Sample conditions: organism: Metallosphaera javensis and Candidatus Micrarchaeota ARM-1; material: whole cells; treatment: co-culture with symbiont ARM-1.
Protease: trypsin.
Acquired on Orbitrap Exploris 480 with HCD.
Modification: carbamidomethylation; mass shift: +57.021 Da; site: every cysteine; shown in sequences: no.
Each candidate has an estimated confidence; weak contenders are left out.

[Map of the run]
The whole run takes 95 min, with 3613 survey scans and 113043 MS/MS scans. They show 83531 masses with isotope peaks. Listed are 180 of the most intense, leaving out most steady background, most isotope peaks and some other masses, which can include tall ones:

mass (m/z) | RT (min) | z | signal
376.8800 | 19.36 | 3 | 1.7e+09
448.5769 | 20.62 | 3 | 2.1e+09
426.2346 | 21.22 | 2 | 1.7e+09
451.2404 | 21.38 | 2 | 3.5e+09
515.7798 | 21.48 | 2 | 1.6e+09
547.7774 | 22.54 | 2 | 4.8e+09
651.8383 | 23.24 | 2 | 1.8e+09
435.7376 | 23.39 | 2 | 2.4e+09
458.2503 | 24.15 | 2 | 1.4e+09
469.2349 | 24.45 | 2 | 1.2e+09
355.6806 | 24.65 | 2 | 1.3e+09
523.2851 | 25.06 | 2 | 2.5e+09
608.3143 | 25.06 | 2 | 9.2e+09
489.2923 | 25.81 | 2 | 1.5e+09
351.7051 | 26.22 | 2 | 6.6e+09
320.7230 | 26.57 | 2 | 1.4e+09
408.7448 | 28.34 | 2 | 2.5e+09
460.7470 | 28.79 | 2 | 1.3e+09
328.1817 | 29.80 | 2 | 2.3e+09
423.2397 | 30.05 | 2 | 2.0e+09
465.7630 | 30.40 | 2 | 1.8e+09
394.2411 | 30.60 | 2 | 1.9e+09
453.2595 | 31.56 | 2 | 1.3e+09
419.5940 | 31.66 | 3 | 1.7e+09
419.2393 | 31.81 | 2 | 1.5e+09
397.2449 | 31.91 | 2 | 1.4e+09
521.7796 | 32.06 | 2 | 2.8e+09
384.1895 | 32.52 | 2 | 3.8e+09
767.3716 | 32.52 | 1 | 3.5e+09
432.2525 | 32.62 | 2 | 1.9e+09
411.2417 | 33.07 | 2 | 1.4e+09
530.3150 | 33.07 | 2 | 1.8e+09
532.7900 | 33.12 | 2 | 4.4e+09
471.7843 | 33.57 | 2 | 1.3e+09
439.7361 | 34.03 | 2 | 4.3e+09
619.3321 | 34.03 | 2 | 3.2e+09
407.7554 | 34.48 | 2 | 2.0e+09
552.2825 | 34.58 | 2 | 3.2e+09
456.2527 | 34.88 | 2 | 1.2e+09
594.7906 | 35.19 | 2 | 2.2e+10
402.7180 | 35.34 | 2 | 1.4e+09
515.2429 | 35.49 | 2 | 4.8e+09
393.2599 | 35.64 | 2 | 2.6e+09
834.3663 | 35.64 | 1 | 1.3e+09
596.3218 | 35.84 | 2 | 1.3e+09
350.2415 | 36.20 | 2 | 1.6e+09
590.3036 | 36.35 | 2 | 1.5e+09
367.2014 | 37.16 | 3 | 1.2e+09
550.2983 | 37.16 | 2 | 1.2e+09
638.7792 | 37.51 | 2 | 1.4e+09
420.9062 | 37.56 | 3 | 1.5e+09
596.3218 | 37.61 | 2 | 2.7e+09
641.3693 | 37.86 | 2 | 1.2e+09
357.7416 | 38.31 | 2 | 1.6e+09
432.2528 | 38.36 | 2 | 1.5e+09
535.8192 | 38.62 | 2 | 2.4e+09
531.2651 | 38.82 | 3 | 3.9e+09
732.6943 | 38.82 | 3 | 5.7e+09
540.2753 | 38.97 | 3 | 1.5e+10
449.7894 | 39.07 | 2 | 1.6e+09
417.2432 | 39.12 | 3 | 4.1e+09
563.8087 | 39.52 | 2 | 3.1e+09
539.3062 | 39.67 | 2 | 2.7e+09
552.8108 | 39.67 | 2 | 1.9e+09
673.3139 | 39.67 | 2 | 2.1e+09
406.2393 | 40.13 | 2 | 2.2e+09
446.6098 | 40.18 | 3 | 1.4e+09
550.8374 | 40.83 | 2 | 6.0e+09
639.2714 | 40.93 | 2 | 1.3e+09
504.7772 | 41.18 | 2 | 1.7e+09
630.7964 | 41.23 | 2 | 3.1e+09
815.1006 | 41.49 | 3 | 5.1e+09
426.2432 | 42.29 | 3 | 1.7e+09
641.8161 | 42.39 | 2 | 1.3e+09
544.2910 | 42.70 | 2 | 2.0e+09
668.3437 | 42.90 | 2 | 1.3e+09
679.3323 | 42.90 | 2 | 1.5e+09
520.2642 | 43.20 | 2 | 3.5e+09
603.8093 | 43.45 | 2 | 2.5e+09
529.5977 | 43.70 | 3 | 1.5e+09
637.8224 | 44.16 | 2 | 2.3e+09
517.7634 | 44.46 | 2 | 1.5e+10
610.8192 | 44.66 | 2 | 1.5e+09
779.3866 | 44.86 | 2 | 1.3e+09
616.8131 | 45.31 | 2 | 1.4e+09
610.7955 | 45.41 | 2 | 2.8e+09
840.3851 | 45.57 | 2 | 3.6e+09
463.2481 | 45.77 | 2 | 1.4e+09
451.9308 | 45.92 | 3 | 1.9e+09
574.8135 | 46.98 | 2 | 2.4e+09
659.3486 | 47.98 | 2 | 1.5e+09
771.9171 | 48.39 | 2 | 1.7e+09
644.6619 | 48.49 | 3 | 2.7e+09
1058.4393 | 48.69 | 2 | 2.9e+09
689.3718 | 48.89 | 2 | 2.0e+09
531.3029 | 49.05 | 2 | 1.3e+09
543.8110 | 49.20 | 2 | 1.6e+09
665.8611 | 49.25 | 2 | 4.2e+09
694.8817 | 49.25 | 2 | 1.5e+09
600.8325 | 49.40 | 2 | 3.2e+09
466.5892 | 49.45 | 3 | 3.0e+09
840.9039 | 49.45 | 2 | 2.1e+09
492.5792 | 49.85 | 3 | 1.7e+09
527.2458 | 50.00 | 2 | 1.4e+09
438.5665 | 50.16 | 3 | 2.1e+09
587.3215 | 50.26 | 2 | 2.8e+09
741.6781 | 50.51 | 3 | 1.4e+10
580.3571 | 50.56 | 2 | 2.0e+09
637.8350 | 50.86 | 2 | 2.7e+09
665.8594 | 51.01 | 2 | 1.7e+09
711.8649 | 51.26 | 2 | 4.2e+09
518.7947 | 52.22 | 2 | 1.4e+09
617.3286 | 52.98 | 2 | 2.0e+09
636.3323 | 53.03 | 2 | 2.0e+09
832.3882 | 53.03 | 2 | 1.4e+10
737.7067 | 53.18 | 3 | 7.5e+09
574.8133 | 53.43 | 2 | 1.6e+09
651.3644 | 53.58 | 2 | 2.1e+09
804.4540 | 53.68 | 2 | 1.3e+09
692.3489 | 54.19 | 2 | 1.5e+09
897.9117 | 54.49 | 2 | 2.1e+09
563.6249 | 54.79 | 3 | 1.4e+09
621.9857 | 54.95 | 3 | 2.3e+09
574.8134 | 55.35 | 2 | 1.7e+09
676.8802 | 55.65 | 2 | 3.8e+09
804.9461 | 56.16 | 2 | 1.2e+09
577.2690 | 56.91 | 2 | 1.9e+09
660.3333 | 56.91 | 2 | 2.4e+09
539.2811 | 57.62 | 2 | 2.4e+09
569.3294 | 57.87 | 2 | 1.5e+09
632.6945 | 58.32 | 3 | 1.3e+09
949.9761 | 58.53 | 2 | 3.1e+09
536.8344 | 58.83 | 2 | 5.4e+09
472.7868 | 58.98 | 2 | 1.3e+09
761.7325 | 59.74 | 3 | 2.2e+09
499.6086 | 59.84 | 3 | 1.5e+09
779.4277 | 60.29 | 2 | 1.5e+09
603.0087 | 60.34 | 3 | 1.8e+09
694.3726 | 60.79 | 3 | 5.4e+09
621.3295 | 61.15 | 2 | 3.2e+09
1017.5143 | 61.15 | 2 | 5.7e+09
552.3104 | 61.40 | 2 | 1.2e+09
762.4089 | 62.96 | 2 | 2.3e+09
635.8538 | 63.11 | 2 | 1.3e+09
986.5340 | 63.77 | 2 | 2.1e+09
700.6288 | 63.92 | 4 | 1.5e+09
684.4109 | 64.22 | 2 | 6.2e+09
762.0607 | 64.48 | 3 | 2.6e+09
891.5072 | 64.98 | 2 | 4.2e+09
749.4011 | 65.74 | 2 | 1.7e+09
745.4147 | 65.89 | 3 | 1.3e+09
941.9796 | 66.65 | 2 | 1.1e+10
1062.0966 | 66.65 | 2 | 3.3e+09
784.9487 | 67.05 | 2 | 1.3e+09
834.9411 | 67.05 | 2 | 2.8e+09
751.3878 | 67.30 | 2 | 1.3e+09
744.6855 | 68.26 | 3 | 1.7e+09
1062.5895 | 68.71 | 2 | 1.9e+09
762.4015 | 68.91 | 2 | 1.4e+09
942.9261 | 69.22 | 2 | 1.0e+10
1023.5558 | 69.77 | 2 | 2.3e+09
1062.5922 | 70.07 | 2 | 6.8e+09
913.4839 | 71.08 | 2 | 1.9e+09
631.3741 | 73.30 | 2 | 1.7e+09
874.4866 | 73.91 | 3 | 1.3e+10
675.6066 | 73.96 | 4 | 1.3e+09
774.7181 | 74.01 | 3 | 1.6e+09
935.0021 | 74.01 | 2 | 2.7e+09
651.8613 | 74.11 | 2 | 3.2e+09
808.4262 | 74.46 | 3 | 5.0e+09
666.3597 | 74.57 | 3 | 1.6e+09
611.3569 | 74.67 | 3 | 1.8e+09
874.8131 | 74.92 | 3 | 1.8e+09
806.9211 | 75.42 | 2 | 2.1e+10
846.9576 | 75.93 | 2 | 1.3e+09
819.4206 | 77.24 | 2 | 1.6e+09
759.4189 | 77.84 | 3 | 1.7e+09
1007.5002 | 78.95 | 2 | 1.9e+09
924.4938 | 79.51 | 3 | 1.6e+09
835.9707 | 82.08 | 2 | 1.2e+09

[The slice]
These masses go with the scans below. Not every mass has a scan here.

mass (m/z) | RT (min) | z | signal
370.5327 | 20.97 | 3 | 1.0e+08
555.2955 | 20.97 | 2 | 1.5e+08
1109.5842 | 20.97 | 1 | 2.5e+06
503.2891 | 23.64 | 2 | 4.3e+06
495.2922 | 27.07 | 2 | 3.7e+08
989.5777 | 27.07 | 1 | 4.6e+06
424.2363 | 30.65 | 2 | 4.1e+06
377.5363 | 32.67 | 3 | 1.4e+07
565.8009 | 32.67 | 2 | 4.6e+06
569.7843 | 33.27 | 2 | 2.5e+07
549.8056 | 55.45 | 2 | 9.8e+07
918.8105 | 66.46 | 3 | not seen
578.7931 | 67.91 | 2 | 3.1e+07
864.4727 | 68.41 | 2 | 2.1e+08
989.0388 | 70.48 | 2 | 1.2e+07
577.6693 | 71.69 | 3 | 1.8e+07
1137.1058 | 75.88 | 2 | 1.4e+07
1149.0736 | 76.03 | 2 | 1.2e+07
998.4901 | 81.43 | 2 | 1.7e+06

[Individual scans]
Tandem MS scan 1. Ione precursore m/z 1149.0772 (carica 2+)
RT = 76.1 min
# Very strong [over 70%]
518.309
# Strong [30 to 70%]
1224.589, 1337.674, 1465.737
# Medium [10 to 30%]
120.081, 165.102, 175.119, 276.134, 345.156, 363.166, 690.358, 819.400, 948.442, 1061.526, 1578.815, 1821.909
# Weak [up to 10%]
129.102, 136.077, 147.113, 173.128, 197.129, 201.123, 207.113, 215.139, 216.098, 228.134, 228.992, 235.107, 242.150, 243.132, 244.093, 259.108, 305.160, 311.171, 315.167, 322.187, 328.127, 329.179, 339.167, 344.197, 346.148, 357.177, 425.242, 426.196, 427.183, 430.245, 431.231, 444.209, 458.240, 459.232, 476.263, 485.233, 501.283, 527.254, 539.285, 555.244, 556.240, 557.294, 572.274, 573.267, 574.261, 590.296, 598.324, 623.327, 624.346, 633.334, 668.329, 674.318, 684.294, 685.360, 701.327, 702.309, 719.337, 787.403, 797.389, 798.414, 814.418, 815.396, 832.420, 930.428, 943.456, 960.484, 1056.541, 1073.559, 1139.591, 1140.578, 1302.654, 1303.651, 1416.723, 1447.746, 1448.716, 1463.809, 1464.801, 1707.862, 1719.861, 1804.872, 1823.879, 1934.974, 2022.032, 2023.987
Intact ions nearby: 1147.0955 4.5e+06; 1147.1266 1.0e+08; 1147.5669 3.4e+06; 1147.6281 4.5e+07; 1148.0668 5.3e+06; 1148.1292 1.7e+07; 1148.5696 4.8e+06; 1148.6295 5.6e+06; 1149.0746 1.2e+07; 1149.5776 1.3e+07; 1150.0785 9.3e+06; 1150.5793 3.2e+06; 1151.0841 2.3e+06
Fragment ions:
ion	m/z
y1+ +R	175.12
y2+ +F	322.19
y4+ +PV	518.31
y5+ +D	633.33
y6+ +G	690.36
y7+ +E	819.40
y8+ +E	948.44
y9+ +L	1061.53
y10+ +Y	1224.59
y11+ +L	1337.67
y12+ +Q	1465.74
y13+ +L	1578.82
y14+ +E	1707.86
y15+ +N	1821.91
y16+ +L	1934.97
y17+ +S	2022.03
b2+ +FQ	276.13
b3+ +S	363.17
b5+ +LN	590.30
b6+ +E	719.34
b7+ +L	832.42
b8+ +Q	960.48
b9+ +L	1073.56
y2-NH3+	305.16
y4-NH3+	501.28
y8-H2O+	930.43
y12-NH3+	1448.72
y15-NH3+	1804.87
b2-NH3+	259.11
b3-H2O+	345.16
b4-H2O+	458.24
b5-NH3+	573.27
b6-H2O+	701.33
b6-NH3+	702.31
b7-NH3+	815.40
b8-NH3+	943.46
b9-NH3+	1056.54
int SL-CO	173.13
int PV	197.13
int SL	201.12
int EL-CO	215.14
int QS	216.10
int LN	228.13
int LQ	242.15
int EL	243.13
int NE	244.09
int SLN	315.17
int LNE-H2O	339.17
int PVF	344.20
int LNE	357.18
int SLNE	444.21
int NELQ	485.23
immonium F	120.08
immonium Y	136.08
Shortlist:
#1 FQSLNELQLYLEEGDPVFR, probability 0.99

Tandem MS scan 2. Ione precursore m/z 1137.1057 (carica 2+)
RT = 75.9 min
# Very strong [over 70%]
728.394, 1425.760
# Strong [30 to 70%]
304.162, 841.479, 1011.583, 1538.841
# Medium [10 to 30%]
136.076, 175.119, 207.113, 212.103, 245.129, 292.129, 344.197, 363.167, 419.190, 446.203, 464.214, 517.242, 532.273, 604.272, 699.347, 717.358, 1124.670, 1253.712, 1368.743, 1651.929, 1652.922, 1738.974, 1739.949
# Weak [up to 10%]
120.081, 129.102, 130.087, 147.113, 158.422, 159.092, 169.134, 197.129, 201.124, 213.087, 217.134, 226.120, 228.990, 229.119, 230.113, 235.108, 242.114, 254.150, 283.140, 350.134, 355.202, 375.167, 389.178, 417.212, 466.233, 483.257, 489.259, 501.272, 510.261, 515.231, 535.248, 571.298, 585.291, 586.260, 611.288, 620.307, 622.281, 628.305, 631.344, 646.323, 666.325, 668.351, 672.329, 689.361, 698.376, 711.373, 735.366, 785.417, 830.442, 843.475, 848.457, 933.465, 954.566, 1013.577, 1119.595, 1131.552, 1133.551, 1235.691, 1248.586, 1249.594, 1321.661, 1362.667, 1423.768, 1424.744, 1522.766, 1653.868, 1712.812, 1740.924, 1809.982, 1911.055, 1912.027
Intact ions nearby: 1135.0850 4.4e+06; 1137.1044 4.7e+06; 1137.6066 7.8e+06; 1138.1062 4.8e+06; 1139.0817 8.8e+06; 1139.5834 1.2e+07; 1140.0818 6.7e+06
Fragment ions:
ion	m/z
y1+ +R	175.12
y2+ +E	304.16
y3+ +D	419.19
y4+ +I	532.27
y5+ +V	631.34
y6+ +P	728.39
y7+ +I	841.48
y8+ +I	954.57
y9+ +G	1011.58
y10+ +L	1124.67
y11+ +E	1253.71
y12+ +D	1368.74
y13+ +G	1425.76
y14+ +I	1538.84
y15+ +I	1651.93
y16+ +S	1738.97
y18+ +TA	1911.06
b2+ +AY	235.11
b3+ +Q	363.17
b4+ +T	464.21
b5+ +A	535.25
b6+ +S	622.28
b7+ +I	735.37
b8+ +I	848.46
y6-NH3+	711.37
y11-H2O+	1235.69
b4-H2O+	446.20
b5-H2O+	517.24
b6-H2O+	604.27
b7-H2O+	717.36
b8-H2O+	830.44
a2+	207.11
int PV-CO	169.13
int PV	197.13
int SI	201.12
int QT-H2O	212.10
int ID	229.12
int QT	230.11
int YQ	292.13
immonium Y	136.08
y15+ iso1	1652.92
Shortlist:
#1 AYQTASIIGDELGIIPVIDER, probability 0.99

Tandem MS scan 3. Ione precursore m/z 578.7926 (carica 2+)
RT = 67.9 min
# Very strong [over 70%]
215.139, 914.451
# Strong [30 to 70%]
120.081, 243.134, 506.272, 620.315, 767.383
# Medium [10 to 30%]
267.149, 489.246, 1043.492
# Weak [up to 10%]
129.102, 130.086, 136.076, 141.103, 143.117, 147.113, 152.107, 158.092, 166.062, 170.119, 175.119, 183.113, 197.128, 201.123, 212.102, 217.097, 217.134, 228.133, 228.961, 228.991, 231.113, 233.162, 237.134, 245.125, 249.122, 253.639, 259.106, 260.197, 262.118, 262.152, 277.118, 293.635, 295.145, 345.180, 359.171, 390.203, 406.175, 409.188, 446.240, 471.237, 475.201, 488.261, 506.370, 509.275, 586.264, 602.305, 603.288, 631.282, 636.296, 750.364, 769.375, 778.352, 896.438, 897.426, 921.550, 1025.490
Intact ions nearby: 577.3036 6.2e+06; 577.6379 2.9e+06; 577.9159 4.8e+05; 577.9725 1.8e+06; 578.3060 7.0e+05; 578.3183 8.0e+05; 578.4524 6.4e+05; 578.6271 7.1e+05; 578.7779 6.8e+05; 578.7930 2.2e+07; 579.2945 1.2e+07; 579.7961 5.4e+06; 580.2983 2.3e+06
Fragment ions:
ion	m/z
y1+ +R	175.12
y2+ +S	262.15
y4+ +PF	506.27
y4++	253.64
y5+ +N	620.32
y6+ +F	767.38
y7+ +F	914.45
y8+ +E	1043.49
b2+ +LE	243.13
b3+ +F	390.20
y1-NH3+	158.09
y2-NH3+	245.13
y4-H2O+	488.26
y4-NH3+	489.25
y5-H2O+	602.31
y5-NH3+	603.29
y7-H2O+	896.44
y7-NH3+	897.43
y8-H2O+	1025.49
a2+	215.14
int NP	212.10
int EF-CO	249.12
int EF-H2O	259.11
int FN	262.12
int FF-CO	267.15
int EF	277.12
int FF	295.15
int FNP	359.17
int FFN	409.19
immonium F	120.08
Shortlist:
#1 LEFFNPFSR, probability 0.99

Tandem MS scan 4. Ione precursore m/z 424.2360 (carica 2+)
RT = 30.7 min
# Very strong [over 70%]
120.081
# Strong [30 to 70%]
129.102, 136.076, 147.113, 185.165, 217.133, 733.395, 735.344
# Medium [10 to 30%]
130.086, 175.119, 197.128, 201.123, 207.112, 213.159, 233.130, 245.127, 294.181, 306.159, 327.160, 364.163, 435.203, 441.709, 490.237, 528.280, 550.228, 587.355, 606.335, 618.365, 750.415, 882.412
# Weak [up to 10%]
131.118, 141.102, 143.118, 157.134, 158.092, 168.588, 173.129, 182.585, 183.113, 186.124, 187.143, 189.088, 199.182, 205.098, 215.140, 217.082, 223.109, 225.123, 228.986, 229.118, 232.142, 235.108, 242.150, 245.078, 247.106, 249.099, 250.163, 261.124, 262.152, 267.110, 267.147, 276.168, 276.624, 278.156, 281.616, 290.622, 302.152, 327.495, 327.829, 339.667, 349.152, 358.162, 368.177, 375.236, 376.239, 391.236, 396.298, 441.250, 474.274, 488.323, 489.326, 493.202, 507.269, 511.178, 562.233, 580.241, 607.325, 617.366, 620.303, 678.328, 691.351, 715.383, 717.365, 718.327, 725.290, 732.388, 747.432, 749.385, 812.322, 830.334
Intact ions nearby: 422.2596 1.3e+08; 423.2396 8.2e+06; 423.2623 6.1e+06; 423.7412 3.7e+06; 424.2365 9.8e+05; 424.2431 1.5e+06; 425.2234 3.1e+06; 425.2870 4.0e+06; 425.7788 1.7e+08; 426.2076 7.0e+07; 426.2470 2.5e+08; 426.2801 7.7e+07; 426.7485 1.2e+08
Fragment ions: none
Shortlist: unknown

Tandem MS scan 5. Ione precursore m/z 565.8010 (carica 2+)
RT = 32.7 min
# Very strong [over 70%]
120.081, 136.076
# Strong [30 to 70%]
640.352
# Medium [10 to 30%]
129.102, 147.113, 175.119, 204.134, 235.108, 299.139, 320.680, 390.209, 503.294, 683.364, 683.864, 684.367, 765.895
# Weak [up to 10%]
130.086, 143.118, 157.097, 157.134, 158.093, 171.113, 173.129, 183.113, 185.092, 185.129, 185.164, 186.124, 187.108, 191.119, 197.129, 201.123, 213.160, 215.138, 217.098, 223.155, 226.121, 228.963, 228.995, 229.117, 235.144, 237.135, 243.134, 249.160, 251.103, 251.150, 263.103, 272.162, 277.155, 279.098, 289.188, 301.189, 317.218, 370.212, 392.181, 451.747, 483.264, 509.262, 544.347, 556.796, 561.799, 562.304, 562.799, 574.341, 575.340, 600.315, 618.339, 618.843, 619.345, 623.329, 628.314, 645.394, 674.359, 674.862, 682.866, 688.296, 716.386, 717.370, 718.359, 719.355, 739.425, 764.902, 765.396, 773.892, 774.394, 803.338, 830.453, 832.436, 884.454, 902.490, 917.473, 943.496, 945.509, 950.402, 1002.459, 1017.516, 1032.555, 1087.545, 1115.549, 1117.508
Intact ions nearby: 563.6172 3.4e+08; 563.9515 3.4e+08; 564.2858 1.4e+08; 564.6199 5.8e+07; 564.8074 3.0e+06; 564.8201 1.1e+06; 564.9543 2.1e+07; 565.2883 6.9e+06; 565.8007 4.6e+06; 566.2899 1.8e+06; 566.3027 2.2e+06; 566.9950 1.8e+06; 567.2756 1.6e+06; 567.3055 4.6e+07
Fragment ions:
ion	m/z
y1+ +R	175.12
y4+ +SAG	390.21
y5+ +L	503.29
y6+ +H	640.35
y6++	320.68
y7+ +V	739.43
y7++	370.21
y8+ +Y	902.49
y8++	451.75
y9+ +D	1017.52
y9++	509.26
b2+ +LD	229.12
b3+ +Y	392.18
b5+ +VH	628.31
y1-NH3+	158.09
y6-NH3+	623.33
a2+	201.12
a5+	600.32
precursor-H2O++	556.80
int LSA	272.16
immonium Y	136.08
Shortlist:
#1 LDYVHLSAGR, probability 0.99

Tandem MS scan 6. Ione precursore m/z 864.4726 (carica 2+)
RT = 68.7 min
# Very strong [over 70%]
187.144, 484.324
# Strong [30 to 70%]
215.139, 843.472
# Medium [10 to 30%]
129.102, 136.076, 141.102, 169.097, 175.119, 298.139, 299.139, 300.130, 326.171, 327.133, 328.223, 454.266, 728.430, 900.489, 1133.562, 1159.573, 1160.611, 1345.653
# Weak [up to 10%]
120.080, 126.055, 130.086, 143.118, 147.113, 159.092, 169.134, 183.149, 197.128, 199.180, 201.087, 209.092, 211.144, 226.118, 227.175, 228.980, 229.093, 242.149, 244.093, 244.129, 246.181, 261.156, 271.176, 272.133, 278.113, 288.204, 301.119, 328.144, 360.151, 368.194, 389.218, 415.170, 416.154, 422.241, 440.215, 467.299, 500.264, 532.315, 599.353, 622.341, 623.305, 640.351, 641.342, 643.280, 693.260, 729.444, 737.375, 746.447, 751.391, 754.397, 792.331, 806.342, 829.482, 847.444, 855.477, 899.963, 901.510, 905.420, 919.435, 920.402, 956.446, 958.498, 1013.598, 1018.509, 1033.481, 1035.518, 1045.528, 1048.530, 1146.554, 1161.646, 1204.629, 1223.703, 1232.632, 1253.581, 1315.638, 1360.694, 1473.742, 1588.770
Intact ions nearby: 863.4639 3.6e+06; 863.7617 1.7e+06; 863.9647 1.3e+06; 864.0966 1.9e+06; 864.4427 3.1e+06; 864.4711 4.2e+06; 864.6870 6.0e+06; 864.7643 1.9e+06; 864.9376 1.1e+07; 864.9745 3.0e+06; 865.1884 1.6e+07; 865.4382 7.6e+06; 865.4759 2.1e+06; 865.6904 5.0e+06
Fragment ions:
ion	m/z
y1+ +K	147.11
y2+ +N	261.16
y5+ +SAL	532.32
y7+ +PV	728.43
y8+ +T	829.48
y10+ +IA	1013.60
b2+ +YY	327.13
b3+ +I	440.22
y1-H2O+	129.10
y1-NH3+	130.09
y2-NH3+	244.13
a2+	299.14
precursor-H2O++	855.48
immonium F	120.08
immonium Y	136.08
Shortlist:
#1 YYIQFIATPVSALNK, probability 0.90

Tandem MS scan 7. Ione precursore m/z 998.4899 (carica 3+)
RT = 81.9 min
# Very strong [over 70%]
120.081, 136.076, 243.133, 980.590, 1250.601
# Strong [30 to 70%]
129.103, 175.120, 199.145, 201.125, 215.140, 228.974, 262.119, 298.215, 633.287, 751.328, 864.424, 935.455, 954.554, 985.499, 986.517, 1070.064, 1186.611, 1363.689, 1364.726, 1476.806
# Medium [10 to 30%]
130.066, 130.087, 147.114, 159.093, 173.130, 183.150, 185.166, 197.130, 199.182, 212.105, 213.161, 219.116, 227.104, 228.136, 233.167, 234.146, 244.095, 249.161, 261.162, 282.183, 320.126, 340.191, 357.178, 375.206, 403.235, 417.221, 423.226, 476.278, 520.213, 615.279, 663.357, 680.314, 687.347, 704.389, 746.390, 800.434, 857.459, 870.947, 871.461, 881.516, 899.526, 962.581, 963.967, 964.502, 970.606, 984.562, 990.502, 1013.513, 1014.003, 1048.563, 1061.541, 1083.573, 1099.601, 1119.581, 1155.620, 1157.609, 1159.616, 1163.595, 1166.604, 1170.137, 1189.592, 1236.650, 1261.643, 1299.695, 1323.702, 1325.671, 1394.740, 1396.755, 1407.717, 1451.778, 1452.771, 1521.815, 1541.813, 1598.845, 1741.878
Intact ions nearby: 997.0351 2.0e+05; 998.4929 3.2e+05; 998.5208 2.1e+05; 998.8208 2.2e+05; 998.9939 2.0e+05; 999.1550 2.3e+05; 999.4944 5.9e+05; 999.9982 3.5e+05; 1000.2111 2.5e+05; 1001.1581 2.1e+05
Fragment ions: none
Shortlist: not identified

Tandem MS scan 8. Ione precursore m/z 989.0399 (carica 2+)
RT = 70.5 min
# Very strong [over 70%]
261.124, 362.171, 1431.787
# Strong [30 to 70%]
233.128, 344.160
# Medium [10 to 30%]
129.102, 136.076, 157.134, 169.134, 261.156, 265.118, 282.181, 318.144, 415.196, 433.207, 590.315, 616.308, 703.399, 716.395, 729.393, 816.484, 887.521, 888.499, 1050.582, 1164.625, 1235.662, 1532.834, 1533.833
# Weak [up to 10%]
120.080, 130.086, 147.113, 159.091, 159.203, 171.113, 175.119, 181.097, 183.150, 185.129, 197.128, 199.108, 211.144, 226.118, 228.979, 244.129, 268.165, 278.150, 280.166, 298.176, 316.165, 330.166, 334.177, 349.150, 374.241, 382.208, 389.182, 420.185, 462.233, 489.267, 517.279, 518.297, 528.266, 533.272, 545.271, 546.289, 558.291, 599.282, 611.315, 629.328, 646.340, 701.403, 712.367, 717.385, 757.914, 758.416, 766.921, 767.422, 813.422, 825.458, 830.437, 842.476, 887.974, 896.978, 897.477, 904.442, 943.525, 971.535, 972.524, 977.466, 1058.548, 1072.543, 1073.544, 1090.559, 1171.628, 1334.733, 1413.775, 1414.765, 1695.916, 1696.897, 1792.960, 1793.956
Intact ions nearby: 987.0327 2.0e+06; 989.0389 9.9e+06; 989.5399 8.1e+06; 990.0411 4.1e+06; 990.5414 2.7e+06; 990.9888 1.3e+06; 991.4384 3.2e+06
Fragment ions:
ion	m/z
y1+ +K	147.11
y2+ +N	261.16
y3+ +L	374.24
y4+ +D	489.27
y5+ +T	590.32
y6+ +I	703.40
y7+ +I	816.48
y8+ +A	887.52
y9+ +Y	1050.58
y10+ +N	1164.63
y11+ +A	1235.66
y12+ +V	1334.73
y13+ +P	1431.79
y13++	716.40
y14+ +T	1532.83
y14++	766.92
y16+ +PY	1792.96
y16++	896.98
b2+ +AL	185.13
b3+ +P	282.18
b5+ +YT	546.29
b10+	1090.56
y1-H2O+	129.10
y1-NH3+	130.09
y2-NH3+	244.13
y9-NH3++	517.28
y13-H2O+	1413.78
y13-NH3+	1414.77
y14-H2O++	757.91
y16-H2O++	887.97
b10-H2O+	1072.54
a2+	157.13
a5+	518.30
int PV-CO	169.13
int VA	171.11
int TP-H2O	181.10
int LP-CO	183.15
int PV	197.13
int TP	199.11
int LP	211.14
int PY-CO	233.13
int PY	261.12
int YT	265.12
int PVA	268.17
int TPV-H2O	280.17
int TPV	298.18
int ITD	330.17
int PYT-H2O	344.16
int ANY	349.15
int PYT	362.17
int PVAN	382.21
int ANYA	420.19
int NYAI	462.23
int PVANY	545.27
int PYTPV	558.29
int PVANYA	616.31
int PYTPVA	629.33
immonium Y	136.08
y14-H2O++ iso1	758.42
y14++ iso1	767.42
y16++ iso1	897.48
b10-H2O+ iso1	1073.54
y14+ iso1	1533.83
y16+ iso1	1793.96
Shortlist:
#1 ALPYTPVANYAIITDLNK, probability 0.99

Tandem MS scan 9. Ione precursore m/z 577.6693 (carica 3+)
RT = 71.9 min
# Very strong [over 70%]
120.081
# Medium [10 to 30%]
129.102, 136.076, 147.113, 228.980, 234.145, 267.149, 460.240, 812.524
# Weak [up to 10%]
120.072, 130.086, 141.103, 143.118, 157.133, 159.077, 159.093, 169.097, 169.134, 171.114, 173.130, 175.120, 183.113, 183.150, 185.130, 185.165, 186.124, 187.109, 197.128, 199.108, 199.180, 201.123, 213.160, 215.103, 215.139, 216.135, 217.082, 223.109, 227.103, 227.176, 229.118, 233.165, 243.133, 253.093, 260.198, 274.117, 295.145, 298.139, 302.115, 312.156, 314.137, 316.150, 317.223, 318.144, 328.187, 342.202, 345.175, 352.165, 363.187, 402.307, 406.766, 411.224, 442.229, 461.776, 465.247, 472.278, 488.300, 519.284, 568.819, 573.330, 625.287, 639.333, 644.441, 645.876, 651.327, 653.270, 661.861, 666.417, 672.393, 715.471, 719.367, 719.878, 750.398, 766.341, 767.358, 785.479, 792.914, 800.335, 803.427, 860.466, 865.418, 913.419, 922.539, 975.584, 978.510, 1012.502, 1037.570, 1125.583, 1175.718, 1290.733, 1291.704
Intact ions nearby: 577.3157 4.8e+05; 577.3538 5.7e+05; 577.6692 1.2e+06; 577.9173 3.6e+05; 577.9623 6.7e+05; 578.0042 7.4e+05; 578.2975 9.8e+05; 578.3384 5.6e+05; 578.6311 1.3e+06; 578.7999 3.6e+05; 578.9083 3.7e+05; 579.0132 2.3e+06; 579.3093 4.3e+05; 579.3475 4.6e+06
Fragment ions:
ion	m/z
y1+ +K	147.11
y2+ +L	260.20
y3+ +K(me)	402.31
y5+ +LE	644.44
y6+ +A	715.47
y7+ +P	812.52
y7++	406.77
y8+ +Y	975.58
y8++	488.30
y10+ +TV	1175.72
y11+ +D	1290.73
y11++	645.88
b2+ +VD	215.10
b3+ +L	328.19
y1-H2O+	129.10
y1-NH3+	130.09
b6-H2O+	639.33
a2+	187.11
int DTV-H2O	298.14
int DTV	316.15
int DLI	342.20
int PALE	411.22
int PALEK(me)L	666.42
immonium Y	136.08
Shortlist:
#1 VDLIDTVYPALEK(me)LK, probability 0.85
#2 other, probability 0.15

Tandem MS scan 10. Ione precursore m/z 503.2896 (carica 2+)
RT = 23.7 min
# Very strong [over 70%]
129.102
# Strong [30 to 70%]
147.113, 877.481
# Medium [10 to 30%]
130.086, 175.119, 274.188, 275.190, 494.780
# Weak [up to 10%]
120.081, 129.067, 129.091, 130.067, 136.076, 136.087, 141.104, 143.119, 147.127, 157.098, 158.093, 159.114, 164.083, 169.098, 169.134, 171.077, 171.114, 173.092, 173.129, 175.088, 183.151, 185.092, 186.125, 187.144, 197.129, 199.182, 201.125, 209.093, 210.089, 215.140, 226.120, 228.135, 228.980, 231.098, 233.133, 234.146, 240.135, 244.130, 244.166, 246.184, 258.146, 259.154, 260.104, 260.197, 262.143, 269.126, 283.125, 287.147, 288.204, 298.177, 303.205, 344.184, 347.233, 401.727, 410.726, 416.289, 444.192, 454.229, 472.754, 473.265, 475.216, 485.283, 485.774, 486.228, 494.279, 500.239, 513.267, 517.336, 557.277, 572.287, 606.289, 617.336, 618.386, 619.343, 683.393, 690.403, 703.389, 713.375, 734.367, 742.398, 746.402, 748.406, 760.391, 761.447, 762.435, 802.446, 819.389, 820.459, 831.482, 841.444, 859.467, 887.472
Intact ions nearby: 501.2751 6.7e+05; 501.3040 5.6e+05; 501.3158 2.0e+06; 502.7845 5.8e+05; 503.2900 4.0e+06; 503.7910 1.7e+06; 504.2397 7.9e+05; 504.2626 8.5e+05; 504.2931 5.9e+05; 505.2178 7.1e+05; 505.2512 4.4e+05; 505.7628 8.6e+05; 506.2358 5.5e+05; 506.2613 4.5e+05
Fragment ions:
ion	m/z
y1+ +K	147.11
y2+ +V	246.18
y3+ +G	303.21
y4+ +L	416.29
y5+ +T	517.34
y6+ +T	618.39
y7+ +W(ox)	820.46
y7++	410.73
y8+ +G	877.48
b2+ +KG	186.13
b6+	703.39
b7+ +G	760.39
b8+ +V	859.47
y1-H2O+	129.10
y1-NH3+	130.09
y7-H2O+	802.45
y7-H2O++	401.73
b2-NH3+	169.10
b5-H2O+	572.29
b7-H2O+	742.40
b8-H2O+	841.44
precursor-H2O++	494.28
precursor-NH3++	494.78
Shortlist:
#1 KGW(ox)TTLGVK, probability 0.90

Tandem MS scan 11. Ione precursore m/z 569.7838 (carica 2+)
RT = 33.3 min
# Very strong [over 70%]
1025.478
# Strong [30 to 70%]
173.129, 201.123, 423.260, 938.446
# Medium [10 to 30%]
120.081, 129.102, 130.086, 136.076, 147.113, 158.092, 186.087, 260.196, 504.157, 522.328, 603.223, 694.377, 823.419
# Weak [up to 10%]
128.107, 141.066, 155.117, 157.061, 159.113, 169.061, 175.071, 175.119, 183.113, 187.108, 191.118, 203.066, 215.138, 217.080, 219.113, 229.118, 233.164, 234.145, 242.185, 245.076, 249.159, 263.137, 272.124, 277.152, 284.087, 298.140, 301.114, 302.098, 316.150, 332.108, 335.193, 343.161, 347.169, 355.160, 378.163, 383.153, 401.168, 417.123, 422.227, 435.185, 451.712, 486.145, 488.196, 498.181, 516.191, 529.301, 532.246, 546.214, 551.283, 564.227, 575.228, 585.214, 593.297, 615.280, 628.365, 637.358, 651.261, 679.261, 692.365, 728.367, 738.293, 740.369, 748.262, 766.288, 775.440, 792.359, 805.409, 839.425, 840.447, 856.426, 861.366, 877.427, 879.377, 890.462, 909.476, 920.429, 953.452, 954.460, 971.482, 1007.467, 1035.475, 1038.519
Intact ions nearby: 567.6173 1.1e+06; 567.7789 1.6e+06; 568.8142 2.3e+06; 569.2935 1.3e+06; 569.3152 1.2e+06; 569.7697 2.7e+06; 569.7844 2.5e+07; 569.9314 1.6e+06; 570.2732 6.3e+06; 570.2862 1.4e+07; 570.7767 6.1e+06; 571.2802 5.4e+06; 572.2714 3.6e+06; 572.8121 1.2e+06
Fragment ions:
ion	m/z
y1+ +K	147.11
y2+ +L	260.20
y3+ +Y	423.26
y4+ +V	522.33
y5+ +D	637.36
y6+ +G	694.38
y7+ +E	823.42
y8+ +D	938.45
y9+ +S	1025.48
b2+ +IS	201.12
b3+ +D	316.15
b8+	879.38
y1-H2O+	129.10
y1-NH3+	130.09
y2-H2O+	242.19
y7-H2O+	805.41
y8-H2O+	920.43
y9-H2O+	1007.47
b2-H2O+	183.11
b3-H2O+	298.14
b8-H2O+	861.37
a2+	173.13
int SD-CO	175.07
int SD	203.07
int DE-CO	217.08
int DE	245.08
int YL-CO	249.16
int VY	263.14
int GDV	272.12
int YL	277.15
int DEG-H2O	284.09
int DEG	302.10
int SDE	332.11
int DVY	378.16
int EGDV	401.17
int DEGD	417.12
int GDVY	435.19
immonium Y	136.08
Shortlist:
#1 ISDEGDVYLK, probability 0.99

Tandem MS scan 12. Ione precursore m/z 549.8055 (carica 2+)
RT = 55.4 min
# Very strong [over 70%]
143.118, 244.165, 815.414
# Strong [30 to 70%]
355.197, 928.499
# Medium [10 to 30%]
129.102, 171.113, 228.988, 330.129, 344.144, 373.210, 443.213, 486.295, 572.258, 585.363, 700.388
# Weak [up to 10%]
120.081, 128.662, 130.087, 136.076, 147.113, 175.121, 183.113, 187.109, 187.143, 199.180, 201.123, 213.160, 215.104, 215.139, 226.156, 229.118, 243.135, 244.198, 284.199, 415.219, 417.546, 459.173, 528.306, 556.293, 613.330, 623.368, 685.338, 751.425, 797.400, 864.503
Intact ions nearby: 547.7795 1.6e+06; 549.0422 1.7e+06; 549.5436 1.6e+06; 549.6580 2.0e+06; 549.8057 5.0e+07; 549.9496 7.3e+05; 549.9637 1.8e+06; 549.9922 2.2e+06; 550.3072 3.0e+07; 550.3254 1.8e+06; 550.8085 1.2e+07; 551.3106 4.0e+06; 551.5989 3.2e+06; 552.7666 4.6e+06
Fragment ions:
ion	m/z
y1+ +K	147.11
y2+ +P	244.17
y3+ +E	373.21
y4+ +I	486.30
y5+ +V	585.36
y6+ +D	700.39
y7+ +D	815.41
y8+ +I	928.50
b2+ +GL	171.11
b3+ +I	284.20
y1-H2O+	129.10
y1-NH3+	130.09
y2-H2O+	226.16
y3-H2O+	355.20
y7-H2O+	797.40
a2+	143.12
int DV-CO	187.11
int ID-CO	201.12
int VI	213.16
int DV	215.10
int IE-CO	215.14
int ID	229.12
int IE	243.14
int DDV	330.13
int IDD	344.14
int IDDV	443.21
Shortlist:
#1 GLIDDVIEPK, probability 0.99

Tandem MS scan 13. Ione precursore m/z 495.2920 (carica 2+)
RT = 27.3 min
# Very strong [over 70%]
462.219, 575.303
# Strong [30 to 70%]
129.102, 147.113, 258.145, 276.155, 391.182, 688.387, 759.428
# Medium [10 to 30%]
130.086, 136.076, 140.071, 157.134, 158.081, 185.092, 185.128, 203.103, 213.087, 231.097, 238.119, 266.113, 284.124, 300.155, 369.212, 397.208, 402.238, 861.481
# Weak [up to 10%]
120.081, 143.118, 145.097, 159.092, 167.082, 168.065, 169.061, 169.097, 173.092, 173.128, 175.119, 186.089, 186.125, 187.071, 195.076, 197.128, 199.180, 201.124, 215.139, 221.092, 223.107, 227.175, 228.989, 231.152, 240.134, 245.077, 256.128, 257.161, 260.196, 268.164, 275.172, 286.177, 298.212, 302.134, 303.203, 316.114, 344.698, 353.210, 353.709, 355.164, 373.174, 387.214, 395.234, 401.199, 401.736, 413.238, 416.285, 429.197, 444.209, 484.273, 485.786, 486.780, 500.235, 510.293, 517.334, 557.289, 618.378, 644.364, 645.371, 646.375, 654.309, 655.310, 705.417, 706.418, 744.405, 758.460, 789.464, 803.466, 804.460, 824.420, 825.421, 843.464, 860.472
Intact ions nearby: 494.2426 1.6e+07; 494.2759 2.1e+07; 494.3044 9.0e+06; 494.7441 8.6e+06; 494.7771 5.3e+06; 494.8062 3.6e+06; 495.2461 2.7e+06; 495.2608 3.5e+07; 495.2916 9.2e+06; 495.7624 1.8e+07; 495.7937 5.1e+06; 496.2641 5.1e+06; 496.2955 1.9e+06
Relative to scan 10, the neutral mass is about 16.00 Da lighter. Recurring here: scan 10's b2+, y1+, y3+, y4+, y5+ and y6+. Moved by the same mass: that scan's b7+ to 744.41, b8+ to 843.46, y7+ to 804.46, y8+ to 861.48.
Fragment ions:
ion	m/z
y1+ +K	147.11
y3+ +GV	303.20
y4+ +L	416.29
y5+ +T	517.33
y6+ +T	618.38
y7+ +W	804.46
y8+ +G	861.48
b2+ +KG	186.13
b7+	744.41
b8+ +V	843.46
y1-H2O+	129.10
y1-NH3+	130.09
y3-NH3+	286.18
b2-NH3+	169.10
b8-H2O++	413.24
precursor-NH3++	486.78
immonium W	159.09
Shortlist:
#1 KGWTTLGVK, probability 0.90
Apparently also in the isolation window: ETALLADEK (2+, m/z 495.26): b2+ 231.10, y2+ 276.16, b3+ 302.13, y3+ 391.18, y4+ 462.22, y5+ 575.30, y6+ 688.39, y7+ 759.43, y8+ 860.47

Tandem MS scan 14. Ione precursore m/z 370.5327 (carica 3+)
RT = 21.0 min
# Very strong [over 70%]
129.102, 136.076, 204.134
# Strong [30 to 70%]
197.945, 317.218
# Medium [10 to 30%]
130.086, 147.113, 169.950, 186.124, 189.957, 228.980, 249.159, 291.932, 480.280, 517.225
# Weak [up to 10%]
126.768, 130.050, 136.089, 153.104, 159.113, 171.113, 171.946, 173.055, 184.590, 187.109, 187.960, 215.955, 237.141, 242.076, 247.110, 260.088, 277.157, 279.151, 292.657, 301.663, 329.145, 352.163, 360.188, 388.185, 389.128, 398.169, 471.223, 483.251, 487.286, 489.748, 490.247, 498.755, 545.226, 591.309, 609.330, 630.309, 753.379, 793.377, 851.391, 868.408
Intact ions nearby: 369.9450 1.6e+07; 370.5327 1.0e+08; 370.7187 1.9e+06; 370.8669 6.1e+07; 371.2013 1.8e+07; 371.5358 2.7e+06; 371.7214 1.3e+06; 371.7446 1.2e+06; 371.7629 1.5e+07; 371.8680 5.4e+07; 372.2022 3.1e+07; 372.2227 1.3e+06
Fragment ions:
ion	m/z
y1+ +K	147.11
y2+ +G	204.13
y3+ +I	317.22
y3++	159.11
y4+ +Y	480.28
y5+ +E	609.33
y7+ +GS	753.38
y8+ +D	868.41
y9++ +K	498.76
b6+	630.31
b7+ +Y	793.38
y1-H2O+	129.10
y1-NH3+	130.09
y2-H2O+	186.12
y2-NH3+	187.11
y5-H2O+	591.31
y9-H2O++	489.75
b7-H2O++	388.19
int IG	171.11
int DG	173.06
int DGS-H2O	242.08
int YI-CO	249.16
int DGS	260.09
int YI	277.16
int DGSE	389.13
immonium Y	136.08
Shortlist:
#1 LKDGSEYIGK, probability 0.99

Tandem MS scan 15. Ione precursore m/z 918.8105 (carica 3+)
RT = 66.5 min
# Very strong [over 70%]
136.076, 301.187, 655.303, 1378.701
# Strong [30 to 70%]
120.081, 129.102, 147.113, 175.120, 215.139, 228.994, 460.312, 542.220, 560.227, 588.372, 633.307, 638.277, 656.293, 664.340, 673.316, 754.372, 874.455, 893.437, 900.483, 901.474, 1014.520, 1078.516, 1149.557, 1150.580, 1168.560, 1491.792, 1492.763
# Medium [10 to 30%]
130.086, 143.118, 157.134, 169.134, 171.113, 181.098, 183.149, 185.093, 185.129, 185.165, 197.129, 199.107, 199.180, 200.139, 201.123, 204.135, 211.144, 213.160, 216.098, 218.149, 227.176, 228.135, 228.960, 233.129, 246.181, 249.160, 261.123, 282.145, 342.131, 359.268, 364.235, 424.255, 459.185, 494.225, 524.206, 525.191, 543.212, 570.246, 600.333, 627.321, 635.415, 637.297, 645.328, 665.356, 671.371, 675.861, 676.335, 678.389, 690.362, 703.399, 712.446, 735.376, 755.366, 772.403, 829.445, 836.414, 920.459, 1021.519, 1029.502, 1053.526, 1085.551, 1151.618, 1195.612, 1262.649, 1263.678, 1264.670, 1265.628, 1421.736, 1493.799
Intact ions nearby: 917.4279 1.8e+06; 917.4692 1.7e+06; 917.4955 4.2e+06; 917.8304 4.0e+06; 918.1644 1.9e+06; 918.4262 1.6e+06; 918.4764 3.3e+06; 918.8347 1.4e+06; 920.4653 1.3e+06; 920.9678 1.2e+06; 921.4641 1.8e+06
Fragment ions:
ion	m/z
y1+ +K	147.11
y2+ +A	218.15
y4+ +EM(ox)	494.23
y6+ +GL	664.34
y7+ +A	735.38
y8+ +T	836.41
y9+ +G	893.44
y11+ +GQ	1078.52
y12+ +A	1149.56
y13+ +I	1262.65
b2+ +NL	228.14
b6+	678.39
b9+ +PYD	1053.53
b10+ +D	1168.56
b11+ +P	1265.63
b11++	633.31
b12+ +L	1378.70
b13+ +I	1491.79
y1-H2O+	129.10
y1-NH3+	130.09
y2-NH3+	201.12
y6-CH4SO+	600.33
y7-CH4SO+	671.37
y11-CH4SO+	1014.52
y12-CH4SO+	1085.55
y20-H2O++	1029.50
b4-H2O+	424.26
b15-H2O++	829.45
a2+	200.14
a3+	301.19
immonium Y	136.08
Shortlist:
#1 NLTLVHPYDDPLIIAGQGTAGLEM(ox)AK with an M+1 precursor, probability 0.99

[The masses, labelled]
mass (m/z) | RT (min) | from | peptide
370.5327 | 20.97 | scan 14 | LKDGSEYIGK
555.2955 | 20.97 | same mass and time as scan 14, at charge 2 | LKDGSEYIGK
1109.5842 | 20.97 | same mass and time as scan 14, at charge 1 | LKDGSEYIGK
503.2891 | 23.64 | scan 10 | KGW(ox)TTLGVK
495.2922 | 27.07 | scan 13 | KGWTTLGVK
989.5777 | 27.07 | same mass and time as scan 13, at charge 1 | KGWTTLGVK
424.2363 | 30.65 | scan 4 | not assigned
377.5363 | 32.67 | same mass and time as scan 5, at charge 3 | LDYVHLSAGR
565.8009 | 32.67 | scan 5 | LDYVHLSAGR
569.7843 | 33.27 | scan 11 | ISDEGDVYLK
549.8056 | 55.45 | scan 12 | GLIDDVIEPK
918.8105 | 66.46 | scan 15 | NLTLVHPYDDPLIIAGQGTAGLEM(ox)AK with an M+1 precursor
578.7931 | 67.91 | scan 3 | LEFFNPFSR
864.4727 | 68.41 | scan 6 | YYIQFIATPVSALNK
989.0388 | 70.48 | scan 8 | ALPYTPVANYAIITDLNK
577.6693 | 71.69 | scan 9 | VDLIDTVYPALEK(me)LK
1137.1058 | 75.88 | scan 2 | AYQTASIIGDELGIIPVIDER
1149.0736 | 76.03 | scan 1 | FQSLNELQLYLEEGDPVFR
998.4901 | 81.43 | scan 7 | not assigned